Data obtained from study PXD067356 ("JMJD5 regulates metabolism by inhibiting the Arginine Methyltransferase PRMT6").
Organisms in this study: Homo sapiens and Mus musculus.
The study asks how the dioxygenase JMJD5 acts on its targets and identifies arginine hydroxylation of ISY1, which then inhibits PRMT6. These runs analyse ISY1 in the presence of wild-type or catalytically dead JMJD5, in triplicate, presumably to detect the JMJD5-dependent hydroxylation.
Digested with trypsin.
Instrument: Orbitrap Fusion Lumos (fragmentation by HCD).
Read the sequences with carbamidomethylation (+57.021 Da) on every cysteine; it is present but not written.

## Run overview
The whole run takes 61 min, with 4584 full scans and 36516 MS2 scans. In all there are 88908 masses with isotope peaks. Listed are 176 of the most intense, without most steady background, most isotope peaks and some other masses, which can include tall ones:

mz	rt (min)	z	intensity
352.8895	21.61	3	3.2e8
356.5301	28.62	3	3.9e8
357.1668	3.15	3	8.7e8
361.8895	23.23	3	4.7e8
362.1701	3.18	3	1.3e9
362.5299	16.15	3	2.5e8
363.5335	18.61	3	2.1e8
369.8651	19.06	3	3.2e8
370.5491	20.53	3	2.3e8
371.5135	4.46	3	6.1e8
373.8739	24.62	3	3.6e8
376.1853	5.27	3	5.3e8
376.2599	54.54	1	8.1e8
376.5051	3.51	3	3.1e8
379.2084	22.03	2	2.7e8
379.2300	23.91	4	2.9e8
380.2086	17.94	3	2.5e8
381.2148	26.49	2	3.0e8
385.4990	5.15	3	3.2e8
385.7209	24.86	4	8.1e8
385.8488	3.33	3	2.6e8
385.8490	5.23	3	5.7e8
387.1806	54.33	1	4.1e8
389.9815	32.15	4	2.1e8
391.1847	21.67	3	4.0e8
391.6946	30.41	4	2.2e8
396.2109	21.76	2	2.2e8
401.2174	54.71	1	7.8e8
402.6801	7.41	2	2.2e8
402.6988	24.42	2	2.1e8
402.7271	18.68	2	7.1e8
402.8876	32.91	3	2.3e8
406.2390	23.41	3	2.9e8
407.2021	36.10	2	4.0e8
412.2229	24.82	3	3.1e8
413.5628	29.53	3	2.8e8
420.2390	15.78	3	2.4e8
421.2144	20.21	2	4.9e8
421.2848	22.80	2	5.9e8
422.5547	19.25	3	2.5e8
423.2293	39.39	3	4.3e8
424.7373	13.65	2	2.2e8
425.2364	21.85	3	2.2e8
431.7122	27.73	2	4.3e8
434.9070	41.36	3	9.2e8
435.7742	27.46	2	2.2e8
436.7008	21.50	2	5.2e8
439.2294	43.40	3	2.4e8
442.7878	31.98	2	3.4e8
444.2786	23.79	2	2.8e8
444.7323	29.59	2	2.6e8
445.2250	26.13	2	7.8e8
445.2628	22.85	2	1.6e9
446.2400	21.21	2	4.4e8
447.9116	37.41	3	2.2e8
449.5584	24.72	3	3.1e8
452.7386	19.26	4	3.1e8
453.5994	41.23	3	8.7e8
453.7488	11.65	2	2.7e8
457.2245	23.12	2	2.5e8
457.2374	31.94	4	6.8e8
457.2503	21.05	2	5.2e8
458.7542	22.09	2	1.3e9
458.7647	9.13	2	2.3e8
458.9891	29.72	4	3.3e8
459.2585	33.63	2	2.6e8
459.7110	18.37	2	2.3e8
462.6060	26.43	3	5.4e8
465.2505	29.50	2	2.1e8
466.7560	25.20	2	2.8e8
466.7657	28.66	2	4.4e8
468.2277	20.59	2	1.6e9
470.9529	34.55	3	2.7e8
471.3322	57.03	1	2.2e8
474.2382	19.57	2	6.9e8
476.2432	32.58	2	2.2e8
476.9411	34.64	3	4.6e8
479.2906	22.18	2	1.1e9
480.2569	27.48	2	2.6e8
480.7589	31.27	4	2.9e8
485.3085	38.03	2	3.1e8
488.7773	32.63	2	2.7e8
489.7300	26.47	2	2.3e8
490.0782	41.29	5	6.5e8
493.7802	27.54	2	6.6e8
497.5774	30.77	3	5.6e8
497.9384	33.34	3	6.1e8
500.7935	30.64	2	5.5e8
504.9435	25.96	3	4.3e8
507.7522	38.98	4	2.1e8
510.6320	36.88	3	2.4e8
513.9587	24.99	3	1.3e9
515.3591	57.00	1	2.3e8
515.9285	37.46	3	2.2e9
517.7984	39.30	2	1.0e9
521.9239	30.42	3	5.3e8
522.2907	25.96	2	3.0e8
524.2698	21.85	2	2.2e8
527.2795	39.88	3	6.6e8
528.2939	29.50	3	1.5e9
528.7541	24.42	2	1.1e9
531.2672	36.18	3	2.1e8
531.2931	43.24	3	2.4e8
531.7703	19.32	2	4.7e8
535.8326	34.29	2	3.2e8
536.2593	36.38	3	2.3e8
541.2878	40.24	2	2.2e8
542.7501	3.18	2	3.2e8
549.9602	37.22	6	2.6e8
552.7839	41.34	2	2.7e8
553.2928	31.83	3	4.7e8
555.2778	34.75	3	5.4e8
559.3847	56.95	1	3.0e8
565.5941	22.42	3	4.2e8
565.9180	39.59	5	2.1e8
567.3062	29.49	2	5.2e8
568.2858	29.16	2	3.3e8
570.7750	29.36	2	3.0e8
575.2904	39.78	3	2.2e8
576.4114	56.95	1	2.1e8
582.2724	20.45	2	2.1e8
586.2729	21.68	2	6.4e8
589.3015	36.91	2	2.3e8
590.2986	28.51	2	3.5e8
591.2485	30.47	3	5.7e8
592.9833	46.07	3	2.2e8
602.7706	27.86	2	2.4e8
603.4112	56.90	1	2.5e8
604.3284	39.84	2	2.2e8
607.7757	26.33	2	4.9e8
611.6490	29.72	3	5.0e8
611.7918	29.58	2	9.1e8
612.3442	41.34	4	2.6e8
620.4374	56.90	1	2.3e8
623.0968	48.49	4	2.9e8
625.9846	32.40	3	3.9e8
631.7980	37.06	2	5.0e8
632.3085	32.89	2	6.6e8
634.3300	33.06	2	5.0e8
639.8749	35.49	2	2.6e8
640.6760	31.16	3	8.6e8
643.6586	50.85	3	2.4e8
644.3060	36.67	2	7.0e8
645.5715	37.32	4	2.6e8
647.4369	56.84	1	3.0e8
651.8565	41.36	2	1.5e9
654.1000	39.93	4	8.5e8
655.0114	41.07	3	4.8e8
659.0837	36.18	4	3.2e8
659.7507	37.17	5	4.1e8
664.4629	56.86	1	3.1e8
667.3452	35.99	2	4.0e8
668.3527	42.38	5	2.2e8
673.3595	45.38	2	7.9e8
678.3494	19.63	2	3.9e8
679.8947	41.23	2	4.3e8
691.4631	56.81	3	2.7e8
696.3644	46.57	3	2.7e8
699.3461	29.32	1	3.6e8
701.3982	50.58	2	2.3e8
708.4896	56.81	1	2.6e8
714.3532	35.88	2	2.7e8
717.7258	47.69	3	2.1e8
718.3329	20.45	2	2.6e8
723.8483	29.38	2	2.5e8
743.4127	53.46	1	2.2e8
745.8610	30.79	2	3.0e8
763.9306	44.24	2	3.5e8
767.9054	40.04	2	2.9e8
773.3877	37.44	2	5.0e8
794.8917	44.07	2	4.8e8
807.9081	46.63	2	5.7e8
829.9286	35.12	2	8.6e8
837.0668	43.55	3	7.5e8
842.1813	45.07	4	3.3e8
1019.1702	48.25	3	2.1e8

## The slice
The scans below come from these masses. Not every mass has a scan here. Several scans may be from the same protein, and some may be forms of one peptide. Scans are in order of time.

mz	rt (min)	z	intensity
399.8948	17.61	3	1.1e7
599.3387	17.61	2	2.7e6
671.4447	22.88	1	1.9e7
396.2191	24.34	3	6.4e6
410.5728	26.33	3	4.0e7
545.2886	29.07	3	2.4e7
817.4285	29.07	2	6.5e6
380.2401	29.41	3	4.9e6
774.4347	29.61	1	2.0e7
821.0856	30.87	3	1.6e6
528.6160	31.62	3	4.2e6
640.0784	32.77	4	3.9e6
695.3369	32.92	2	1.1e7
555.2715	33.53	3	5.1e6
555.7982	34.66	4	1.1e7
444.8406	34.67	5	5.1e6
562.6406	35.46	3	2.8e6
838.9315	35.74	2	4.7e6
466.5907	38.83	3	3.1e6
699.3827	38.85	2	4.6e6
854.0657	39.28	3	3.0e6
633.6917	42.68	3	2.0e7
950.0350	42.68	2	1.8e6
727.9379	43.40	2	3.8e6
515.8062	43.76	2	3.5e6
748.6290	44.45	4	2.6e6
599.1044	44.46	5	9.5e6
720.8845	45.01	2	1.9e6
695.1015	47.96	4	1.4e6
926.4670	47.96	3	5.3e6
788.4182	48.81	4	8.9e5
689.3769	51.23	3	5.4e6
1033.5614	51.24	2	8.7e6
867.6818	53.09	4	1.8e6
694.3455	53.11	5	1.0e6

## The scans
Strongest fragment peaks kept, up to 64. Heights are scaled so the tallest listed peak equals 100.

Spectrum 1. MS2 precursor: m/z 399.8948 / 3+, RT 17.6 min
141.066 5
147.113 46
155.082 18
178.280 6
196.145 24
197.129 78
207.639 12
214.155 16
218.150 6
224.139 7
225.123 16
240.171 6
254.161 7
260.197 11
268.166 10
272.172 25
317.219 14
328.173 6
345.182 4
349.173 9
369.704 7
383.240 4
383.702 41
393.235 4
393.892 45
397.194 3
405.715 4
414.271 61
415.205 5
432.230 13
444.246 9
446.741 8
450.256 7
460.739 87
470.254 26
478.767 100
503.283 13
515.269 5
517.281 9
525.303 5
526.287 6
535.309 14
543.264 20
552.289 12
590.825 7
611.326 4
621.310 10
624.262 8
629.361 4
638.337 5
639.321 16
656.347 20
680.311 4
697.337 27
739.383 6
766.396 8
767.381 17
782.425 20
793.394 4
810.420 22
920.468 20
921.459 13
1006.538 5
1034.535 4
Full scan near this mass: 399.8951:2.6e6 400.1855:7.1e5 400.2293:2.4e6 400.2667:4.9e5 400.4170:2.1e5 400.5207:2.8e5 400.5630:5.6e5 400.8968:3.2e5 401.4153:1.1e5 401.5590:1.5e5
Peak assignments: 147.11 y1 +K, 260.20 y2 +I, 317.22 y3 +G, 414.27 y4 +P, 207.64 y4^2+, 629.36 y6 +SQ, 393.24 y7^2+ +R, 450.26 y8^2+ +N, 478.77 y9^2+ +G, 535.31 y10^2+ +L, 656.35 b6, 526.29 b10^2+, 525.30 y5-17, 470.25 y9-17^2+, 224.14 b2-18, 225.12 b2-17, 552.29 b5-17, 638.34 b6-18, 639.32 b6-17, 766.40 b7-18, 767.38 b7-17, 383.70 b7-18^2+, 432.23 b8-18^2+, 920.47 b9-18, 921.46 b9-17, 460.74 b9-18^2+, 1034.54 b10-17, 517.28 b10-18^2+, 214.16 a2, 393.89 precursor-18^3+, 155.08 int PG, 268.17 int PGI, 328.17 int GNR, 415.21 int GNRS
Candidates, best first:
#1 QLGNRSQPGIK	99%

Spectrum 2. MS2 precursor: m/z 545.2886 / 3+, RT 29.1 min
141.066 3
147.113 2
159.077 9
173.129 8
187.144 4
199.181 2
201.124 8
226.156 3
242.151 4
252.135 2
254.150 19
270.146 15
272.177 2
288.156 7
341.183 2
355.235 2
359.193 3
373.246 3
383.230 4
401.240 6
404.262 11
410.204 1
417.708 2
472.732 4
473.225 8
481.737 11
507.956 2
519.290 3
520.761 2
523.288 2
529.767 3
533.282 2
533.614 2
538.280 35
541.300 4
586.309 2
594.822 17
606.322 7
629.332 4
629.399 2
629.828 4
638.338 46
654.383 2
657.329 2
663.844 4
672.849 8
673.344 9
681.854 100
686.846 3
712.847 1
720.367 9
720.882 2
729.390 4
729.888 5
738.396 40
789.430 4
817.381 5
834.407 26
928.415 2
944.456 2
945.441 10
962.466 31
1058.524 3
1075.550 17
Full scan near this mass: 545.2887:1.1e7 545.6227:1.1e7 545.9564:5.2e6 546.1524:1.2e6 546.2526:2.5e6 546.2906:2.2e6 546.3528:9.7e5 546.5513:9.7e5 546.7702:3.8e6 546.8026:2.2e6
Peak assignments: 147.11 y1 +K, 404.26 y3 +TR, 519.29 y4 +D, 606.32 y5 +S, 720.37 y6 +N, 834.41 y7 +N, 417.71 y7^2+, 962.47 y8 +Q, 481.74 y8^2+, 1075.55 y9 +I, 538.28 y9^2+, 594.82 y10^2+ +I, 638.34 y11^2+ +S, 681.85 y12^2+ +S, 738.40 y13^2+ +L, 159.08 b2 +GT, 359.19 b4 +LS, 817.38 y7-17, 944.46 y8-18, 945.44 y8-17, 472.73 y8-18^2+, 473.23 y8-17^2+, 1058.52 y9-17, 529.77 y9-17^2+, 586.31 y10-17^2+, 629.33 y11-18^2+, 629.83 y11-17^2+, 672.85 y12-18^2+, 673.34 y12-17^2+, 729.39 y13-18^2+, 729.89 y13-17^2+, 141.07 b2-18, 254.15 b3-18, 341.18 b4-18, 541.30 b6-18, 654.38 b7-18, 173.13 int LS-28, 201.12 int LS, 242.15 int IQ, 270.15 int LSS-18, 288.16 int LSS, 355.24 int IIQ, 401.24 int LSSI
Candidates, best first:
#1 GTLSSIIQNNSDTRK	99%

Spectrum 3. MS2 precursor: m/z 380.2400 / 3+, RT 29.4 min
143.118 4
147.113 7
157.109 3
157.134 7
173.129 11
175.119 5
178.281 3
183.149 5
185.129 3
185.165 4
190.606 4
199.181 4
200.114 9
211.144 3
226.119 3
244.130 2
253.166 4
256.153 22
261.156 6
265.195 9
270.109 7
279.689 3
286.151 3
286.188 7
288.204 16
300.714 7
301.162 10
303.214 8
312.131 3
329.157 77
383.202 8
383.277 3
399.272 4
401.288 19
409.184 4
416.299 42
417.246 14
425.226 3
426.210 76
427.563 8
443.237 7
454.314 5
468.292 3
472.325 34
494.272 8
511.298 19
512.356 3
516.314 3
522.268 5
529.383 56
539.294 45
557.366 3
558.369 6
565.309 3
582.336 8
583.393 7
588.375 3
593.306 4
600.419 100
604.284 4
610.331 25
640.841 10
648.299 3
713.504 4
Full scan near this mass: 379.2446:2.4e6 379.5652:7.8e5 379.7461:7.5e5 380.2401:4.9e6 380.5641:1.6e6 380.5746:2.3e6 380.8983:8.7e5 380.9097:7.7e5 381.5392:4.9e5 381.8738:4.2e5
Peak assignments: 147.11 y1 +K, 303.21 y2 +R, 416.30 y3 +I, 529.38 y4 +L, 265.20 y4^2+, 600.42 y5 +A, 300.71 y5^2+, 713.50 y6 +I, 200.11 b1 +[+43.0058]-R, 329.16 b2 +E, 426.21 b3 +P, 539.29 b4 +I, 610.33 b5 +A, 286.19 y2-17, 399.27 y3-17, 512.36 y4-17, 583.39 y5-17, 312.13 b2-17, 409.18 b3-17, 522.27 b4-17, 593.31 b5-17, 301.16 a2, 511.30 a4, 582.34 a5, 157.13 int IA-28, 183.15 int PI-28, 185.13 int IA, 211.14 int PI, 383.28 int LIR, 454.31 int ALIR
Candidates, best first:
#1 [+43.0058]-REPIALIRK	90%

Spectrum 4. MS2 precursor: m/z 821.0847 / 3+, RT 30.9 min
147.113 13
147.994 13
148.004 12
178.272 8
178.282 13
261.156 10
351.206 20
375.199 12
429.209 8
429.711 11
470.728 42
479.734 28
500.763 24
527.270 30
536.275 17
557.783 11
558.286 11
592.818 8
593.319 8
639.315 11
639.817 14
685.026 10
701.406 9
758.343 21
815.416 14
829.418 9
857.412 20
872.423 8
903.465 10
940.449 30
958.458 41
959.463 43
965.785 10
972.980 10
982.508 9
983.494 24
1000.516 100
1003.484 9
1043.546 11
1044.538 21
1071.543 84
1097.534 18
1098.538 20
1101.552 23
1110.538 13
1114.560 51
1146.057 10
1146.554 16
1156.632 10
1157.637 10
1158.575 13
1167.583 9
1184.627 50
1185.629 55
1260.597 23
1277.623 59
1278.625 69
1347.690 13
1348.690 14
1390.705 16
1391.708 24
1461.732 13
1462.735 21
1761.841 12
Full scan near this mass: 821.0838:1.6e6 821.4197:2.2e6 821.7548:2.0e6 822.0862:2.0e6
Peak assignments: 147.11 y1 +K, 261.16 y2 +N, 375.20 y3 +N, 701.41 y6 +RGI, 351.21 y6^2+, 903.47 y8 +SD, 1000.52 y9 +P, 500.76 y9^2+, 1114.56 y10 +N, 557.78 y10^2+, 1277.62 y11 +Y, 639.32 y11^2+, 1390.71 y12 +I, 758.34 b6, 857.41 b7 +V, 429.21 b7^2+, 958.46 b8 +T, 479.73 b8^2+, 1071.54 b9 +L, 536.28 b9^2+, 1184.63 b10 +I, 592.82 b10^2+, 1347.69 b11 +Y, 1461.73 b12 +N, 982.51 y9-18, 983.49 y9-17, 1097.53 y10-17, 1260.60 y11-17, 940.45 b8-18, 470.73 b8-18^2+, 527.27 b9-18^2+, 829.42 a7, 1043.55 a9, 1156.63 a10, 815.42 precursor-17^3+, 558.29 y10^2+ isotope, 593.32 b10^2+ isotope, 639.82 y11^2+ isotope, 959.46 b8 isotope, 1098.54 y10-17 isotope, 1157.64 a10 isotope, 1185.63 b10 isotope, 1278.63 y11 isotope, 1348.69 b11 isotope, 1391.71 y12 isotope, 1462.74 b12 isotope
Candidates, best first:
#1 ERTQENVTLIYNPSDRGINNK	98%

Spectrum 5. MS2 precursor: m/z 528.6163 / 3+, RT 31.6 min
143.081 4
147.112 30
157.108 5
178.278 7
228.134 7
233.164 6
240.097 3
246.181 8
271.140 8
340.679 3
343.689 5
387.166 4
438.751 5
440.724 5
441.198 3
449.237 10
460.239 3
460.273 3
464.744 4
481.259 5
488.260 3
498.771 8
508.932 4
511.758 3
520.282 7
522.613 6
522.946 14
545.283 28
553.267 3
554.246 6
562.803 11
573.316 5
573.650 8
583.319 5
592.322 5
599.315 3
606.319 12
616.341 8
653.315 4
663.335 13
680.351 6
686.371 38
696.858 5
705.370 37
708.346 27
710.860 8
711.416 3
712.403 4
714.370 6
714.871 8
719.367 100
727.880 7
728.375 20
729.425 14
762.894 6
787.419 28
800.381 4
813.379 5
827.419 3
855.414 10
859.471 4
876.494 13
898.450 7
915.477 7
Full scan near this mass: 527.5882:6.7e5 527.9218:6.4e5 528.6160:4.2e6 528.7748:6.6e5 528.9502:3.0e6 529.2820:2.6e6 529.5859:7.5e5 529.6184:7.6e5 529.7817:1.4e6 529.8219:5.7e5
Peak assignments: 147.11 y1 +K, 460.24 y4 +SPE, 616.34 y5 +R, 729.43 y6 +I, 876.49 y7 +F, 438.75 y7^2+, 520.28 y8^2+ +Y, 714.37 y12^2+, 488.26 b4, 545.28 b5 +G, 708.35 b6 +Y, 855.41 b7 +F, 562.80 b9^2+ +IR, 606.32 b10^2+ +S, 719.37 b12^2+ +PE, 599.32 y5-17, 711.42 y6-18, 712.40 y6-17, 859.47 y7-17, 705.37 y12-18^2+, 710.86 b12-17^2+, 680.35 a6, 827.42 a7, 522.61 precursor-18^3+, 714.87 y12^2+ isotope
Candidates, best first:
#1 RPSFGYFIRSPEK	99%

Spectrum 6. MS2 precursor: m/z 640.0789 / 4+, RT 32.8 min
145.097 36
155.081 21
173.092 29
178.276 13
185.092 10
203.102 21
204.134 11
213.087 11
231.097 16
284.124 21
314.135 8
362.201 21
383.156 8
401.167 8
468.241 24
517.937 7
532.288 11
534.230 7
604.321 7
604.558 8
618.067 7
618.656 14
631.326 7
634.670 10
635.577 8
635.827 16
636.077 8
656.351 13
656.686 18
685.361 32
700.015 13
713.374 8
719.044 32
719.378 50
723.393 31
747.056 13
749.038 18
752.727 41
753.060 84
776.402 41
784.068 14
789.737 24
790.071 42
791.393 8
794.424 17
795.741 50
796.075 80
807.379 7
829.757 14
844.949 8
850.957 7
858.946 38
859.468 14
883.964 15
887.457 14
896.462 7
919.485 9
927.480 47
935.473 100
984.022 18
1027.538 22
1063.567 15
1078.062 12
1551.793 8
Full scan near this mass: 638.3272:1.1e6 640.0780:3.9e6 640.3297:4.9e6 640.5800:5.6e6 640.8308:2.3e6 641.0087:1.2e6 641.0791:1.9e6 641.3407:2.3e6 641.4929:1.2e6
Peak assignments: 723.39 y5, 362.20 y5^2+, 935.47 y7 +PD, 468.24 y7^2+, 1063.57 y8 +K, 532.29 y8^2+, 1551.79 y12, 776.40 y12^2+, 517.94 y12^3+, 883.96 y14^2+ +SK, 927.48 y15^2+ +S, 618.66 y15^3+, 984.02 y16^2+ +L, 656.35 y16^3+, 1027.54 y17^2+ +S, 685.36 y17^3+, 1078.06 y18^2+ +T, 719.04 y18^3+, 752.73 y19^3+ +T, 795.74 y20^3+ +E, 173.09 b2 +AT, 155.08 b2-18, 284.12 b3-18, 145.10 a2, 635.58 precursor-18^4+, 635.83 precursor-17^4+, 185.09 int PD-28, 203.10 int TT, 213.09 int PD, 231.10 int TE, 636.08 precursor-17^4+ isotope, 656.69 y16^3+ isotope, 719.38 y18^3+ isotope, 753.06 y19^3+ isotope, 796.08 y20^3+ isotope
Candidates, best first:
#1 ATETTSLSSKPEYVKPDFRWSK	99%

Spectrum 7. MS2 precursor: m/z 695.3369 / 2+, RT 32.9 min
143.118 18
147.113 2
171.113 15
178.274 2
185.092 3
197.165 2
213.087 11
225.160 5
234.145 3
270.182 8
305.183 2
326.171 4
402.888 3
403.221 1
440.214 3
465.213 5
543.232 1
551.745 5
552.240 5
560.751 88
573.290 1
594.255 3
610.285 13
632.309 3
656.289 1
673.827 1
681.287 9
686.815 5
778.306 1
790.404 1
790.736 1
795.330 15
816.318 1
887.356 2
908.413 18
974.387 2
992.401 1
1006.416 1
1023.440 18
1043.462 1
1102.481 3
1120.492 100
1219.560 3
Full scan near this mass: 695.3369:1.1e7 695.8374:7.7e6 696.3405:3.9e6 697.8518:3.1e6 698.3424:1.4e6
Peak assignments: 147.11 y1 +K, 234.15 y2 +S, 305.18 y3 +A, 465.21 y4 +C, 594.26 y5 +E, 681.29 y6 +S, 795.33 y7 +N, 908.41 y8 +L, 1023.44 y9 +D, 1120.49 y10 +P, 560.75 y10^2+, 1219.56 y11 +V, 610.29 y11^2+, 171.11 b2 +GI, 270.18 b3 +V, 778.31 y7-17, 1006.42 y9-17, 1102.48 y10-18, 551.75 y10-18^2+, 552.24 y10-17^2+, 143.12 a2, 185.09 int PD-28, 213.09 int PD, 326.17 int PDL, 440.21 int PDLN, 656.29 int PDLNSE
Candidates, best first:
#1 GIVPDLNSECASK	99%

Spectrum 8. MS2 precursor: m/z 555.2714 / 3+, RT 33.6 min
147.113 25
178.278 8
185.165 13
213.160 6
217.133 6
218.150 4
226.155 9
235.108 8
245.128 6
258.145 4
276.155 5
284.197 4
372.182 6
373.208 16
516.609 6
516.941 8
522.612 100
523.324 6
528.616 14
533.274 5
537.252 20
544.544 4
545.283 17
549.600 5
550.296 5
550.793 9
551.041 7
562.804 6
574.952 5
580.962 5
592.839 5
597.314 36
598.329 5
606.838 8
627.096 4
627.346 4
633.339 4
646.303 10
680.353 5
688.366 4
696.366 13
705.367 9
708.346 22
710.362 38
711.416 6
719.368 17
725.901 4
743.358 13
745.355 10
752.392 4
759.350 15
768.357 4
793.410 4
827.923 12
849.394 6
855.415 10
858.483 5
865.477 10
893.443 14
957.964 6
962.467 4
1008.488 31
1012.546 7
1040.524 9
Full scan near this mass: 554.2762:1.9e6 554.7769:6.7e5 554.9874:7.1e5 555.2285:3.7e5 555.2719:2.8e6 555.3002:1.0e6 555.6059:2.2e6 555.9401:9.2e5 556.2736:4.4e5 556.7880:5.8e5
Compared with scan 5, this peptide measures about 79.97 Da heavier. Recurring here: that scan's b5, b6, b7, b9^2+ and y1. Shifted by that mass, divided by the ion's charge: that scan's b10^2+ to 646.30, b12^2+ to 759.35.
Peak assignments: 147.11 y1 +K, 276.16 y2 +E, 373.21 y3 +P, 545.28 b5, 708.35 b6 +Y, 855.42 b7 +F, 562.80 b9^2+ +IR, 646.30 b10^2+ +S[+79.9663], 759.35 b12^2+ +PE, 258.15 y2-18, 598.33 y5-98, 711.42 y6-98, 858.48 y7-98, 705.37 y12-98^2+, 597.31 b10-98^2+, 710.36 b12-98^2+, 680.35 a6, 522.61 precursor-98^3+, 549.60 precursor-17^3+, 235.11 int SF
Candidates, best first:
#1 RPSFGYFIRS[+79.9663]PEK	99%

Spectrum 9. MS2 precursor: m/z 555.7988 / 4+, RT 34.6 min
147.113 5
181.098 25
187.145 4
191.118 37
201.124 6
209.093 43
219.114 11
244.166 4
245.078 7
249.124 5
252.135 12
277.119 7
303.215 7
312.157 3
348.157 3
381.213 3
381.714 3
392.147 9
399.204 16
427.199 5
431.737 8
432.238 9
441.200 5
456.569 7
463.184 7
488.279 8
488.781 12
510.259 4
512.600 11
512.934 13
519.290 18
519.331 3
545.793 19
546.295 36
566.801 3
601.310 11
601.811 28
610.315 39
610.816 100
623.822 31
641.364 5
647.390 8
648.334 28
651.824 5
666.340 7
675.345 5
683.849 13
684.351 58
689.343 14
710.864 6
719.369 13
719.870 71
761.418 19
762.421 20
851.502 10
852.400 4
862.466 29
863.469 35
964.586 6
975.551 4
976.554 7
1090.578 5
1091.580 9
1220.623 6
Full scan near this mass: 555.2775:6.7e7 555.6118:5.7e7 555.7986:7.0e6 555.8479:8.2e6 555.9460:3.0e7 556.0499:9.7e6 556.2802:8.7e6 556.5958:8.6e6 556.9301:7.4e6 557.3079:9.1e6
Peak assignments: 147.11 y1 +K, 244.17 y2 +P, 519.33 y4 +FK, 647.39 y5 +Q, 510.26 b8^2+, 566.80 b9^2+ +I, 623.82 b10^2+ +N, 689.34 b11^2+ +M, 252.14 b4-17^2+
Candidates, best first:
#1 YSLRAQHYINMPVQFKPK	90%
Apparently also in the isolation window: EPAFEDITLESERK (3+), giving 303.22 y2, 519.29 y4, 648.33 y5, 761.42 y6, 862.47 y7, 975.55 y8, 1090.58 y9

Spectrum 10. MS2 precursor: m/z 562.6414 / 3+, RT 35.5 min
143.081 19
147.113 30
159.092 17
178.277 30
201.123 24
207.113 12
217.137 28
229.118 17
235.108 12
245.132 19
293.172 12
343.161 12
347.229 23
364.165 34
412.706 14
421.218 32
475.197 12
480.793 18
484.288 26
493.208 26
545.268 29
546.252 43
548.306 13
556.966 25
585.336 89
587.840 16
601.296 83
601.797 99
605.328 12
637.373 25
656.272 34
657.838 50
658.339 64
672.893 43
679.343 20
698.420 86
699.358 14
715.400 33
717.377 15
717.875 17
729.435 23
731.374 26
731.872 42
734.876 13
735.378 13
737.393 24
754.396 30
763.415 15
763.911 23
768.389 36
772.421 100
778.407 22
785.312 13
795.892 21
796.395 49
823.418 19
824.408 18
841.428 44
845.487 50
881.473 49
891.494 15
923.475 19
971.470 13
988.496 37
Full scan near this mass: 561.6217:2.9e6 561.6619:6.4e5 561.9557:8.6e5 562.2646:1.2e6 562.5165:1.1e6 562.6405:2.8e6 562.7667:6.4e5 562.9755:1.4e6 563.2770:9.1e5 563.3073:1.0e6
Peak assignments: 147.11 y1 +K, 347.23 y3 +SL, 484.29 y4 +H, 585.34 y5 +T, 293.17 y5^2+, 698.42 y6 +I, 845.49 y7 +F, 715.40 y12^2+, 772.42 y13^2+ +N, 143.08 b1 +[+43.0058]-V, 754.40 b6, 841.43 b7 +S, 421.22 b7^2+, 988.50 b8 +F, 763.42 y13-18^2+, 763.91 y13-17^2+, 823.42 b7-18, 824.41 b7-17, 412.71 b7-17^2+, 971.47 b8-17, 556.97 precursor-17^3+
Candidates, best first:
#1 [+43.0058]-VNLRNNSFITHSLK	85%
#2 something else	15%

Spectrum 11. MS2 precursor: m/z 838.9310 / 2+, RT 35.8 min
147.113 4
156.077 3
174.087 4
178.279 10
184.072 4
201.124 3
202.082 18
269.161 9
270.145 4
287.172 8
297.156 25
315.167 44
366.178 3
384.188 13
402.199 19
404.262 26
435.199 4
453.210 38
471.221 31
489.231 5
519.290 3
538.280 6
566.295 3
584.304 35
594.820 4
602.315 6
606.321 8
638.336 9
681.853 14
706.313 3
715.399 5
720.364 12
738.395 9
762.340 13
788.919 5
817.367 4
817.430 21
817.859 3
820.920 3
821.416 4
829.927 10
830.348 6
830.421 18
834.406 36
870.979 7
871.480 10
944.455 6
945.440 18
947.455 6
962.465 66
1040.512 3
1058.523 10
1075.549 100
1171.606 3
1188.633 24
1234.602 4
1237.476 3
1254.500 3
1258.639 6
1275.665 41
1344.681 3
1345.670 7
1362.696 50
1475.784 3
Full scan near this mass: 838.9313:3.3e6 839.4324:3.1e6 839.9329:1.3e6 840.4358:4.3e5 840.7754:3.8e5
Relative to scan 2, the neutral mass is about 43.00 Da heavier. Shared peaks include that scan's y7, y8, y9, y9^2+, y10^2+, y11^2+, y12^2+ and y13^2+. Shifted by that mass: that scan's b2 to 202.08, b4 to 402.20.
Peak assignments: 147.11 y1 +K, 404.26 y3 +TR, 519.29 y4 +D, 606.32 y5 +S, 720.36 y6 +N, 834.41 y7 +N, 962.47 y8 +Q, 1075.55 y9 +I, 538.28 y9^2+, 1188.63 y10 +I, 594.82 y10^2+, 1275.67 y11 +S, 638.34 y11^2+, 1362.70 y12 +S, 681.85 y12^2+, 1475.78 y13 +L, 738.40 y13^2+, 788.92 y14^2+ +T, 202.08 b2 +[+43.0058]-GT, 315.17 b3 +L, 402.20 b4 +S, 489.23 b5 +S, 602.32 b6 +I, 715.40 b7 +I, 944.46 y8-18, 945.44 y8-17, 1058.52 y9-17, 1171.61 y10-17, 1258.64 y11-17, 1344.68 y12-18, 1345.67 y12-17, 184.07 b2-18, 297.16 b3-18, 384.19 b4-18, 471.22 b5-18, 584.30 b6-18, 174.09 a2, 287.17 a3, 829.93 precursor-18^2+, 830.42 precursor-17^2+, 201.12 int LS
Candidates, best first:
#1 [+43.0058]-GTLSSIIQNNSDTRK	90%

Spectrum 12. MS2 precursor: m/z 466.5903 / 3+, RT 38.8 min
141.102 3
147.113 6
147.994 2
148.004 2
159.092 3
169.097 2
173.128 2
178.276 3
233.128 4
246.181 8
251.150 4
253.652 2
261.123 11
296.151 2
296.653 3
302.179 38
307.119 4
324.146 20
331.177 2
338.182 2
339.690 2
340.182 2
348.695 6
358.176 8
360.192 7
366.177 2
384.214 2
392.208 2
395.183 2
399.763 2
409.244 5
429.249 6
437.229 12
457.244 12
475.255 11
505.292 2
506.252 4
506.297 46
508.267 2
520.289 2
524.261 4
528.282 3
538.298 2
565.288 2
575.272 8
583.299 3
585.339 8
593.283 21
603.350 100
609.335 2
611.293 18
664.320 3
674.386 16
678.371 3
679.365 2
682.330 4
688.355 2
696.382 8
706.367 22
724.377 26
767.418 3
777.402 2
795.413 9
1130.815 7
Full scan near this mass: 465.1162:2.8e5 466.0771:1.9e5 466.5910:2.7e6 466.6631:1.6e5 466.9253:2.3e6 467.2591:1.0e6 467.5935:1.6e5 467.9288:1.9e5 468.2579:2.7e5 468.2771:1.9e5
Peak assignments: 147.11 y1 +K, 246.18 y2 +V, 409.24 y3 +Y, 506.30 y4 +P, 253.65 y4^2+, 603.35 y5 +P, 302.18 y5^2+, 674.39 y6 +A, 324.15 b2 +WH, 437.23 b3 +L, 524.26 b4 +S, 611.29 b5 +S, 724.38 b6 +L, 795.41 b7 +A, 506.25 b4-18, 593.28 b5-18, 706.37 b6-18, 777.40 b7-18, 296.15 a2, 583.30 a5, 696.38 a6, 767.42 a7, 141.10 int AP-28, 169.10 int AP, 233.13 int PY-28, 251.15 int HL, 261.12 int PY, 338.18 int HLS, 358.18 int PPY, 360.19 int PYV, 457.24 int PPYV, 159.09 W immonium
Candidates, best first:
#1 WHLSSLAPPYVK	99%

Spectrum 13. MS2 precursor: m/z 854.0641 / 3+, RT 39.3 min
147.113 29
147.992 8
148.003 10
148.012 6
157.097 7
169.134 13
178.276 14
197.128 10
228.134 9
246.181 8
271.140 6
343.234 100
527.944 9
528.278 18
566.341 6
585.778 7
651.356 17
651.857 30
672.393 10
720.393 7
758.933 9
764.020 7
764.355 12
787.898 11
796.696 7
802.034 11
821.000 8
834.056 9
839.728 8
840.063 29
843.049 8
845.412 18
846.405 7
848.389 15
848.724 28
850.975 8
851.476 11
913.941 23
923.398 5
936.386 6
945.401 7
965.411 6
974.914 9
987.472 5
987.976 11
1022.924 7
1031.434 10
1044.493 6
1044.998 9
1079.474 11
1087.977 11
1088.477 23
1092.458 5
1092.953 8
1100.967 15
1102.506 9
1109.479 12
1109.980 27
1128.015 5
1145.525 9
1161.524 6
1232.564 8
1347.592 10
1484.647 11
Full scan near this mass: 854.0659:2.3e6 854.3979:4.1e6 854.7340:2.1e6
Peak assignments: 147.11 y1 +K, 246.18 y2 +V, 343.23 y3 +P, 672.39 y6 +LTD, 787.90 y15^2+, 845.41 y16^2+ +D, 913.94 y17^2+ +H, 987.47 y18^2+ +F, 1044.49 y19^2+ +N, 1145.53 y21^2+ +SD, 764.02 y21^3+, 802.03 y22^3+ +N, 157.10 b1 +[+43.0058]-L, 271.14 b2 +N, 1109.48 b20^2+, 936.39 b17-17^2+, 1100.97 b20-17^2+, 848.39 precursor-17^3+, 764.36 y21^3+ isotope, 848.72 precursor-17^3+ isotope, 987.98 y18^2+ isotope, 1045.00 y19^2+ isotope, 1109.98 b20^2+ isotope
Candidates, best first:
#1 [+43.0058]-LNSDNFHDANANRGGFDLTDPVK	85%
#2 something else	15%

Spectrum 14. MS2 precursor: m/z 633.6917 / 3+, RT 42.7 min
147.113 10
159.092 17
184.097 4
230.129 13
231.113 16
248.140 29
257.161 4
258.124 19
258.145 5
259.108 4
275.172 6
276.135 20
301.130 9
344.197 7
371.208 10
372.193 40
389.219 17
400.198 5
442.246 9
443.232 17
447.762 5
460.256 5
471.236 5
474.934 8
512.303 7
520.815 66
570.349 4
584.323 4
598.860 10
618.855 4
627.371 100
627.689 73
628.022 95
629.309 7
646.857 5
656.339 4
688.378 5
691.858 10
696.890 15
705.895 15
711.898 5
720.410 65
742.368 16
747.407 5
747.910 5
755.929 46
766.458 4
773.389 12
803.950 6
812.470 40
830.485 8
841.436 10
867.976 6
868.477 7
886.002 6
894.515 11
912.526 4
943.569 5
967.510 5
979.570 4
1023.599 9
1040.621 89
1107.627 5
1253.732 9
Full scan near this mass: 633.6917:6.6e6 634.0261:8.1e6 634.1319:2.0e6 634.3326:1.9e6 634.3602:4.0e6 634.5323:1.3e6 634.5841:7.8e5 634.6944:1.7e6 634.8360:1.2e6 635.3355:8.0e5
Peak assignments: 147.11 y1 +K, 275.17 y2 +Q, 830.49 y7, 943.57 y8 +L, 1040.62 y9 +P, 520.82 y9^2+, 570.35 y10^2+ +V, 598.86 y11^2+ +G, 1253.73 y12 +G, 627.37 y12^2+, 720.41 y13^2+ +W, 755.93 y14^2+ +A, 812.47 y15^2+ +L, 886.00 y16^2+ +F, 276.14 b2 +QF, 389.22 b3 +L, 460.26 b4 +A, 257.16 y2-18, 258.15 y2-17, 1023.60 y9-17, 512.30 y9-17^2+, 618.86 y12-17^2+, 711.90 y13-17^2+, 258.12 b2-18, 259.11 b2-17, 371.21 b3-18, 372.19 b3-17, 442.25 b4-18, 443.23 b4-17, 629.31 b5-17, 742.37 b7-18, 841.44 b8-18, 747.41 b14-18^2+, 803.95 b15-18^2+, 867.98 b16-18^2+, 868.48 b16-17^2+, 248.14 a2, 627.69 precursor-18^3+, 628.02 precursor-17^3+, 301.13 int WGG, 400.20 int WGGV, 159.09 W immonium, 747.91 b14-18^2+ isotope
Candidates, best first:
#1 QFLAWGGVPLGRTQLQK	99%

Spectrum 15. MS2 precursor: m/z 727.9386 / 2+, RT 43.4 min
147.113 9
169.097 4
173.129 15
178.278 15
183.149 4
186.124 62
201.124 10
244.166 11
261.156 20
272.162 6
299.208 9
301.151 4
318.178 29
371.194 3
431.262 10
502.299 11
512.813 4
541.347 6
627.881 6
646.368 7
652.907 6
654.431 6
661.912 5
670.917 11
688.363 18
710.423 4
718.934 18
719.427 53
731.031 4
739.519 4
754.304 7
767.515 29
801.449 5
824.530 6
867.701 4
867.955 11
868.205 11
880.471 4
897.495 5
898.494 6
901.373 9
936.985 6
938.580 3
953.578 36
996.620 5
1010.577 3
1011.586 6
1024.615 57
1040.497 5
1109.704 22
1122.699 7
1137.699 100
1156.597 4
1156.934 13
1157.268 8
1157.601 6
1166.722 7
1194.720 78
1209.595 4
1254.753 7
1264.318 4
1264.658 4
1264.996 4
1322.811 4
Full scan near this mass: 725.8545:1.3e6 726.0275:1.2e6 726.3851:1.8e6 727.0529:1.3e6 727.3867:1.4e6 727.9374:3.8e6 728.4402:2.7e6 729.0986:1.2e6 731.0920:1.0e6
Peak assignments: 261.16 y2 +KN, 318.18 y3 +G, 431.26 y4 +L, 502.30 y5 +A, 688.36 y7 +GE, 801.45 y8 +I, 1254.75 y12, 627.88 y12^2+, 201.12 b2 +SI, 272.16 b3 +A, 541.35 b5 +IR, 654.43 b6 +L, 767.52 b7 +I, 824.53 b8 +G, 953.58 b9 +E, 1024.62 b10 +A, 512.81 b10^2+, 1137.70 b11 +L, 1194.72 b12 +G, 1322.81 b13 +K, 661.91 b13^2+, 301.15 y3-17, 652.91 b13-18^2+, 173.13 a2, 244.17 a3, 739.52 a7, 996.62 a10, 1109.70 a11, 1166.72 a12, 718.93 precursor-18^2+, 719.43 precursor-17^2+, 186.12 int GK, 299.21 int LGK, 371.19 int IGEA
Candidates, best first:
#1 SIAIRLIGEALGKN	99%

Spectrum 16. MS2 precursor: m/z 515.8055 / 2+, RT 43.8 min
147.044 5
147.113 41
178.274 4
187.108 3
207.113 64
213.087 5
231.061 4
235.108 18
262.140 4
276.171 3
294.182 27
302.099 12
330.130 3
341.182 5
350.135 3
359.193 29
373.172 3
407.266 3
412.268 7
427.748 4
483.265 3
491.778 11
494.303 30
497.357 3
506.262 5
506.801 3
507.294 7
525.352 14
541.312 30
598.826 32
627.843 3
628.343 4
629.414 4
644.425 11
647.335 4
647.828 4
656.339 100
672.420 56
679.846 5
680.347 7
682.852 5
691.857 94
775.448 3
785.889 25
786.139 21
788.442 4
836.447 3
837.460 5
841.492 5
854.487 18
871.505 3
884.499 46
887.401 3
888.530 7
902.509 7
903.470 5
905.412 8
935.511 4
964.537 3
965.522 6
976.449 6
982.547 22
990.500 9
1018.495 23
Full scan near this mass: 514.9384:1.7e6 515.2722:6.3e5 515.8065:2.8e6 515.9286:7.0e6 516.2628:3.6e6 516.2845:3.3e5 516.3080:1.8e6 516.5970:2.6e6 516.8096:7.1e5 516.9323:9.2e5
Peak assignments: 147.11 y1 +K, 262.14 y2 +D, 359.19 y3 +P, 506.26 y4 +F, 775.45 y6 +RI, 888.53 y7 +L, 412.27 b3 +[+43.0058]-VLR, 525.35 b4 +I, 672.42 b5 +F, 884.50 b7 +PD, 341.18 y3-18, 871.51 y7-17, 497.36 a4, 644.43 a5, 506.80 precursor-18^2+, 507.29 precursor-17^2+
Candidates, best first:
#1 [+43.0058]-VLRIFPDK	85%
#2 something else	15%

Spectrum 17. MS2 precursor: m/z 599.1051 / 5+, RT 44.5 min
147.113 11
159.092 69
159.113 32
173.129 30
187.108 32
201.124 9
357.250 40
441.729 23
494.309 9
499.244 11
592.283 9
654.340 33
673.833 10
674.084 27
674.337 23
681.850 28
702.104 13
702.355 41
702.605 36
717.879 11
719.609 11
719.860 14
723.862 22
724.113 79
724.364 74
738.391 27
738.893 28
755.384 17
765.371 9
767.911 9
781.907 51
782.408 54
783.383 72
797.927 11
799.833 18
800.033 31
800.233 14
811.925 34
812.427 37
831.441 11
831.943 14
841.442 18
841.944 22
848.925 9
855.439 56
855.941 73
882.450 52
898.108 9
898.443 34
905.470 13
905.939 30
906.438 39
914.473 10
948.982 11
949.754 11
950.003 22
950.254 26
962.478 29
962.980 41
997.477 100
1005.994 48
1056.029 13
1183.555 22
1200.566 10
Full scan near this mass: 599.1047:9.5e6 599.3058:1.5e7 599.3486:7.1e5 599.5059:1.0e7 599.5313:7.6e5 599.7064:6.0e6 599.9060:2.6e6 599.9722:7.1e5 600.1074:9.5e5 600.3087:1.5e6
Peak assignments: 147.11 y1 +K, 357.25 y3 +PL, 494.31 y4 +H, 654.34 y5 +C, 783.38 y6 +E, 882.45 y7 +V, 441.73 y7^2+, 997.48 y8 +D, 499.24 y8^2+, 1183.56 y9 +W, 592.28 y9^2+, 765.37 y12^2+ +AQF, 898.11 y22^3+, 187.11 b2 +VS, 831.44 b15^2+, 159.11 a2, 159.09 W immonium, 831.94 b15^2+ isotope
Candidates, best first:
#1 VSITFLPRGRGDYAQFWDVECHPLK	99%

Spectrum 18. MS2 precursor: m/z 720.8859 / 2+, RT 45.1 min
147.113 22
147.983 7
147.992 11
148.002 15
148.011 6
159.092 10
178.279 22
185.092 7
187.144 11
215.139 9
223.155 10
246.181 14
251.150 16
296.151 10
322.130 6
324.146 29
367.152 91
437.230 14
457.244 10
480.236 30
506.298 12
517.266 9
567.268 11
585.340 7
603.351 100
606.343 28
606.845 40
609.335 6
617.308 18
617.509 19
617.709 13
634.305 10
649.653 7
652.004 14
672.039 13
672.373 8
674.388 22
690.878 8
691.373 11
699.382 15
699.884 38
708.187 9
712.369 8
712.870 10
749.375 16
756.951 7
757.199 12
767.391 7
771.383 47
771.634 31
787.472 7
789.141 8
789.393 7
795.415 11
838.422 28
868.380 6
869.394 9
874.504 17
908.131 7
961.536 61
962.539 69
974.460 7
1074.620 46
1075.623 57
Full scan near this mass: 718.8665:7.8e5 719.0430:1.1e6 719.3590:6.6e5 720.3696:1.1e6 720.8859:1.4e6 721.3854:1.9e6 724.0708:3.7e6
Relative to scan 12, the neutral mass is about 43.01 Da heavier. The peaks in common include scan 12's y1, y2, y4, y5 and y6. Moved by the same mass: scan 12's b2 to 367.15, b3 to 480.24, b4 to 567.27, b6 to 767.39, b7 to 838.42.
Peak assignments: 147.11 y1 +K, 246.18 y2 +V, 506.30 y4 +PY, 603.35 y5 +P, 674.39 y6 +A, 787.47 y7 +L, 874.50 y8 +S, 961.54 y9 +S, 1074.62 y10 +L, 606.34 y11^2+ +H, 367.15 b2 +[+43.0058]-WH, 480.24 b3 +L, 567.27 b4 +S, 767.39 b6 +SL, 838.42 b7 +A, 749.38 b6-18, 712.37 precursor-17^2+, 223.16 int HL-28, 251.15 int HL, 457.24 int PPYV, 159.09 W immonium, 606.85 y11^2+ isotope, 712.87 precursor-17^2+ isotope, 962.54 y9 isotope, 1075.62 y10 isotope
Candidates, best first:
#1 [+43.0058]-WHLSSLAPPYVK	90%

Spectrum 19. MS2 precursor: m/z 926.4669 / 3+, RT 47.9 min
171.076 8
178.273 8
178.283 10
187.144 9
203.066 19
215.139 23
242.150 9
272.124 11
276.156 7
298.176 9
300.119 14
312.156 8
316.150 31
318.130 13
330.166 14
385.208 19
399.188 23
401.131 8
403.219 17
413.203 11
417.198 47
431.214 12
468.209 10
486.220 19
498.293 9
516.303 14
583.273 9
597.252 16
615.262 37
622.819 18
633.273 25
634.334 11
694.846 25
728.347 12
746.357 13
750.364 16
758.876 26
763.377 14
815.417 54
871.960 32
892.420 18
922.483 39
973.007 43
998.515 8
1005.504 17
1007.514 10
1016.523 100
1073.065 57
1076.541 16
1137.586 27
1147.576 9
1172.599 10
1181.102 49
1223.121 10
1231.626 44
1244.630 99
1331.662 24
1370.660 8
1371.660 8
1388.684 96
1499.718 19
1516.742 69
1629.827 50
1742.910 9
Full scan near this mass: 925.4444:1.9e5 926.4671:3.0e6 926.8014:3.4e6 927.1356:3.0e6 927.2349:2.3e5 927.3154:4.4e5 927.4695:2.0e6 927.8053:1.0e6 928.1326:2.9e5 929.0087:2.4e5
Peak assignments: 276.16 y2 +EK, 634.33 y5 +RAM, 763.38 y6 +E, 892.42 y7 +E, 1005.50 y8 +L, 1076.54 y9 +A, 1147.58 y10 +A, 1244.63 y11 +P, 622.82 y11^2+, 1331.66 y12 +S, 1388.68 y13 +G, 694.85 y13^2+, 1516.74 y14 +Q, 758.88 y14^2+, 1629.83 y15 +I, 815.42 y15^2+, 1742.91 y16 +I, 871.96 y16^2+, 922.48 y17^2+ +T, 973.01 y18^2+ +T, 1016.52 y19^2+ +S, 1073.07 y20^2+ +L, 1137.59 y21^2+ +E, 1181.10 y22^2+ +S, 1231.63 y23^2+ +T, 203.07 b2 +SD, 316.15 b3 +I, 417.20 b4 +T, 633.27 b6 +SE, 746.36 b7 +L, 1371.66 y13-17, 1499.72 y14-17, 750.36 y14-17^2+, 1007.51 y19-18^2+, 1172.60 y22-17^2+, 1223.12 y23-17^2+, 399.19 b4-18, 486.22 b5-18, 615.26 b6-18, 728.35 b7-18, 187.14 int IT-28, 215.14 int IT, 242.15 int IQ, 300.12 int TSE-18, 312.16 int DIT-18, 318.13 int TSE, 330.17 int DIT, 385.21 int AALE, 403.22 int LSTT, 431.21 int ITSE
Candidates, best first:
#1 SDITSELSTTIIQGSPAALEERAMEK	99%

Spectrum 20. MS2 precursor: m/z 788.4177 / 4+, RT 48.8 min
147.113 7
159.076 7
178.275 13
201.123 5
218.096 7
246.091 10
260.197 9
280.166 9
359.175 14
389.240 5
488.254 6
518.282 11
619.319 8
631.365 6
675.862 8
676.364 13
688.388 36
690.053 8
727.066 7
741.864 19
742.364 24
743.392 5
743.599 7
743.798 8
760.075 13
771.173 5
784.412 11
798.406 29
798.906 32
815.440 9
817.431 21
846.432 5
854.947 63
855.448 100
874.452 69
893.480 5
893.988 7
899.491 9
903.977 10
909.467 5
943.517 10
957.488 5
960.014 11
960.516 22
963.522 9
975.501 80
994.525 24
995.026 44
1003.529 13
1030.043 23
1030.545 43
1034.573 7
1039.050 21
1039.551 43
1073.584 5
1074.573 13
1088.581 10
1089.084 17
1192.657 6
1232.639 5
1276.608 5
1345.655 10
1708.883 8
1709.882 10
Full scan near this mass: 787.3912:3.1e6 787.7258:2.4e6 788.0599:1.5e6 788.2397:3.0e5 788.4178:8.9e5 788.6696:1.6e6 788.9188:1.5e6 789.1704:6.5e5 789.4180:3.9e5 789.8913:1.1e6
Peak assignments: 147.11 y1 +K, 260.20 y2 +L, 389.24 y3 +E, 518.28 y4 +E, 631.37 y5 +I, 688.39 y6 +G, 817.43 y7 +E, 874.45 y8 +G, 975.50 y9 +T, 488.25 y9^2+, 1074.57 y10 +V, 1232.64 y12 +SA, 246.09 b2 +NM, 359.18 b3 +I, 1345.66 b11, 741.86 b12^2+ +H, 798.41 b13^2+ +I, 1708.88 b14 +I, 854.95 b14^2+, 960.01 b16^2+ +PI, 1003.53 b17^2+ +S, 1039.05 b18^2+ +A, 1088.58 b19^2+ +V, 957.49 y9-18, 846.43 b14-17^2+, 994.53 b17-18^2+, 995.03 b17-17^2+, 1030.04 b18-18^2+, 1030.55 b18-17^2+, 218.10 a2, 159.08 int SA, 201.12 int TV, 742.36 b12^2+ isotope, 798.91 b13^2+ isotope, 855.45 b14^2+ isotope, 960.52 b16^2+ isotope, 1039.55 b18^2+ isotope, 1089.08 b19^2+ isotope, 1709.88 b14 isotope
Candidates, best first:
#1 NMIPERTVEFQHIIPISAVTGEGIEELK	99%

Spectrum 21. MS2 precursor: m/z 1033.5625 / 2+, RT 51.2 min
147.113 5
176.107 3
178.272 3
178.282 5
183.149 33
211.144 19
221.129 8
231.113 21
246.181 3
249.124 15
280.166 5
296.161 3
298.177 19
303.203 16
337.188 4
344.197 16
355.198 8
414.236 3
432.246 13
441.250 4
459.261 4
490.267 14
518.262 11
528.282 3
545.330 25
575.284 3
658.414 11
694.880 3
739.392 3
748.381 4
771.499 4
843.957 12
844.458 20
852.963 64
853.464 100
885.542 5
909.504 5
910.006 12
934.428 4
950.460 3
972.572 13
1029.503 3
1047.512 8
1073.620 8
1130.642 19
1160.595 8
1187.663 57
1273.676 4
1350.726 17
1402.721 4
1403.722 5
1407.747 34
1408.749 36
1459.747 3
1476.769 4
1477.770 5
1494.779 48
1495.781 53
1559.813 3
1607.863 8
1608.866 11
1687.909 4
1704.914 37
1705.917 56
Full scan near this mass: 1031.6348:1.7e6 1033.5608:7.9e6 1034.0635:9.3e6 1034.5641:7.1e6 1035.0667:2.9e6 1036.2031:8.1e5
Peak assignments: 147.11 y1 +K, 246.18 y2 +V, 303.20 y3 +G, 432.25 y4 +E, 545.33 y5 +L, 658.41 y6 +I, 771.50 y7 +L, 885.54 y8 +N, 972.57 y9 +S, 1073.62 y10 +T, 1130.64 y11 +G, 1187.66 y12 +G, 1350.73 y13 +Y, 1407.75 y14 +G, 1494.78 y15 +S, 1607.86 y16 +L, 1704.91 y17 +P, 852.96 y17^2+, 909.50 y18^2+ +I, 249.12 b2 +FT, 459.26 b4 +IP, 414.24 y4-18, 1476.77 y15-18, 843.96 y17-18^2+, 231.11 b2-18, 344.20 b3-18, 441.25 b4-18, 221.13 a2, 183.15 int IP-28, 211.14 int IP, 280.17 int PLS-18, 298.18 int PLS, 355.20 int PLSG, 518.26 int PLSGY, 575.28 int PLSGYG, 844.46 y17-18^2+ isotope, 853.46 y17^2+ isotope, 1408.75 y14 isotope, 1477.77 y15-18 isotope, 1495.78 y15 isotope, 1608.87 y16 isotope, 1705.92 y17 isotope
Candidates, best first:
#1 FTIPLSGYGGTSNLILEGVK	99%

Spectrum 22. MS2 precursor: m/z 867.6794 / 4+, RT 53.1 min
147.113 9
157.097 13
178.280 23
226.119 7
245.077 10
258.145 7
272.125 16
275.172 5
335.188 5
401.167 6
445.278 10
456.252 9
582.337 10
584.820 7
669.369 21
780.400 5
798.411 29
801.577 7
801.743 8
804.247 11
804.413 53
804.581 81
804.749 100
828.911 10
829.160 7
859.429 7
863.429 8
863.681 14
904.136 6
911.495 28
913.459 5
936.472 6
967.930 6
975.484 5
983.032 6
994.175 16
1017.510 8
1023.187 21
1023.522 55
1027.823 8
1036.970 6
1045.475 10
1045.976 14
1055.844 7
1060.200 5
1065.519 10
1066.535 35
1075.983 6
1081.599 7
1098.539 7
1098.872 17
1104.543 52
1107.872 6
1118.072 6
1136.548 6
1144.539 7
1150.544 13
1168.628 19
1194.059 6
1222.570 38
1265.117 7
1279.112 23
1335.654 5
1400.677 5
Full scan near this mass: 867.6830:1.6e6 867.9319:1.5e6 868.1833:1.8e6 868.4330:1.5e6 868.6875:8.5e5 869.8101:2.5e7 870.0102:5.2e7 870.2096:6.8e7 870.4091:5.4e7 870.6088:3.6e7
Peak assignments: 147.11 y1 +K, 275.17 y2 +Q, 445.28 y4 +GI, 582.34 y5 +H, 669.37 y6 +S, 335.19 y6^2+, 798.41 y7 +E, 911.50 y8 +L, 456.25 y8^2+, 1081.60 y10 +GL, 1168.63 y11 +S, 584.82 y11^2+, 994.18 y27^3+, 1023.19 y28^3+ +S, 1104.54 y30^3+ +DE, 157.10 b2 +GV, 272.13 b3 +D, 401.17 b4 +E, 1045.48 b19^2+, 1150.54 b21^2+ +PI, 1194.06 b22^2+ +S, 1222.57 b23^2+ +G, 1279.11 b24^2+ +L, 1335.65 b25^2+ +L, 1107.87 b31^3+, 258.15 y2-17, 780.40 y7-18, 804.41 y15-18^2+, 1036.97 b19-17^2+, 863.43 precursor-17^4+, 245.08 int DE, 863.68 precursor-17^4+ isotope, 1023.52 y28^3+ isotope, 1045.98 b19^2+ isotope
Candidates, best first:
#1 GVDESGDVFRATYAAFRCSPISGLLESHGIQK	90%

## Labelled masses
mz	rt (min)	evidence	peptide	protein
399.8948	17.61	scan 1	QLGNRSQPGIK	CEP192
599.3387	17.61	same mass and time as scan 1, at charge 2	QLGNRSQPGIK	CEP192
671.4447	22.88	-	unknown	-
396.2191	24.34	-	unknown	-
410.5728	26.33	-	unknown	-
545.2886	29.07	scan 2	GTLSSIIQNNSDTRK	CEP192
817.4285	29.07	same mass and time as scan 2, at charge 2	GTLSSIIQNNSDTRK	CEP192
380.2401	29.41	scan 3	[+43.0058]-REPIALIRK	CEP192
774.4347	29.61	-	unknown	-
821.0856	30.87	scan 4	ERTQENVTLIYNPSDRGINNK	CEP192
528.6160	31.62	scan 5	RPSFGYFIRSPEK	CEP192
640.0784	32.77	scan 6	ATETTSLSSKPEYVKPDFRWSK	CEP192
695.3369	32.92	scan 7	GIVPDLNSECASK	CEP192
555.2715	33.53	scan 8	RPSFGYFIRS[+79.9663]PEK	CEP192
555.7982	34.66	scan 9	YSLRAQHYINMPVQFKPK	CEP192
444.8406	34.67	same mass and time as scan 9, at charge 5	YSLRAQHYINMPVQFKPK	CEP192
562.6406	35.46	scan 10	[+43.0058]-VNLRNNSFITHSLK	CEP192
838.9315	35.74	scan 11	[+43.0058]-GTLSSIIQNNSDTRK	CEP192
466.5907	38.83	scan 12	WHLSSLAPPYVK	CEP192
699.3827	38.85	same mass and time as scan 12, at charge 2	WHLSSLAPPYVK	CEP192
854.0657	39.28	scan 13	[+43.0058]-LNSDNFHDANANRGGFDLTDPVK	CEP192
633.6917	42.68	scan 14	QFLAWGGVPLGRTQLQK	CEP192
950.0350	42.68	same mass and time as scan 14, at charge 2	QFLAWGGVPLGRTQLQK	CEP192
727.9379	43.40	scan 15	SIAIRLIGEALGKN	CEP192
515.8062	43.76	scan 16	[+43.0058]-VLRIFPDK	CEP192
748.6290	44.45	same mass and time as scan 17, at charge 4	VSITFLPRGRGDYAQFWDVECHPLK	CEP192
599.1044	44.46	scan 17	VSITFLPRGRGDYAQFWDVECHPLK	CEP192
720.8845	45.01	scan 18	[+43.0058]-WHLSSLAPPYVK	CEP192
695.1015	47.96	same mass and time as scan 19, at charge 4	SDITSELSTTIIQGSPAALEERAMEK	CEP192
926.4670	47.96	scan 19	SDITSELSTTIIQGSPAALEERAMEK	CEP192
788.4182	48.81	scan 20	NMIPERTVEFQHIIPISAVTGEGIEELK	GTPBP10
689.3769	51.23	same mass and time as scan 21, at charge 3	FTIPLSGYGGTSNLILEGVK	CEP192
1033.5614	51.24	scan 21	FTIPLSGYGGTSNLILEGVK	CEP192
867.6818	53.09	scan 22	GVDESGDVFRATYAAFRCSPISGLLESHGIQK	CEP192
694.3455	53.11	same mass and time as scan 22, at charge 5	GVDESGDVFRATYAAFRCSPISGLLESHGIQK	CEP192

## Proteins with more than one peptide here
- Scans 1, 2, 3, 4, 5, 6, 7, 8, 9, 10, 11, 12, 13, 14, 15, 16, 17, 18, 19, 21 and 22: 18 peptides of Centrosomal protein of 192 kDa (CEP192, Q8TEP8). These scans cover residues 343-355, 369-391, 603-624, 1064-1089, 1102-1138, 1770-1786, 1860-1890, 1943-1950, 1955-1975, 2306-2374, 2461-2474, 2489-2506 and 2524-2537 of its 2537 residues.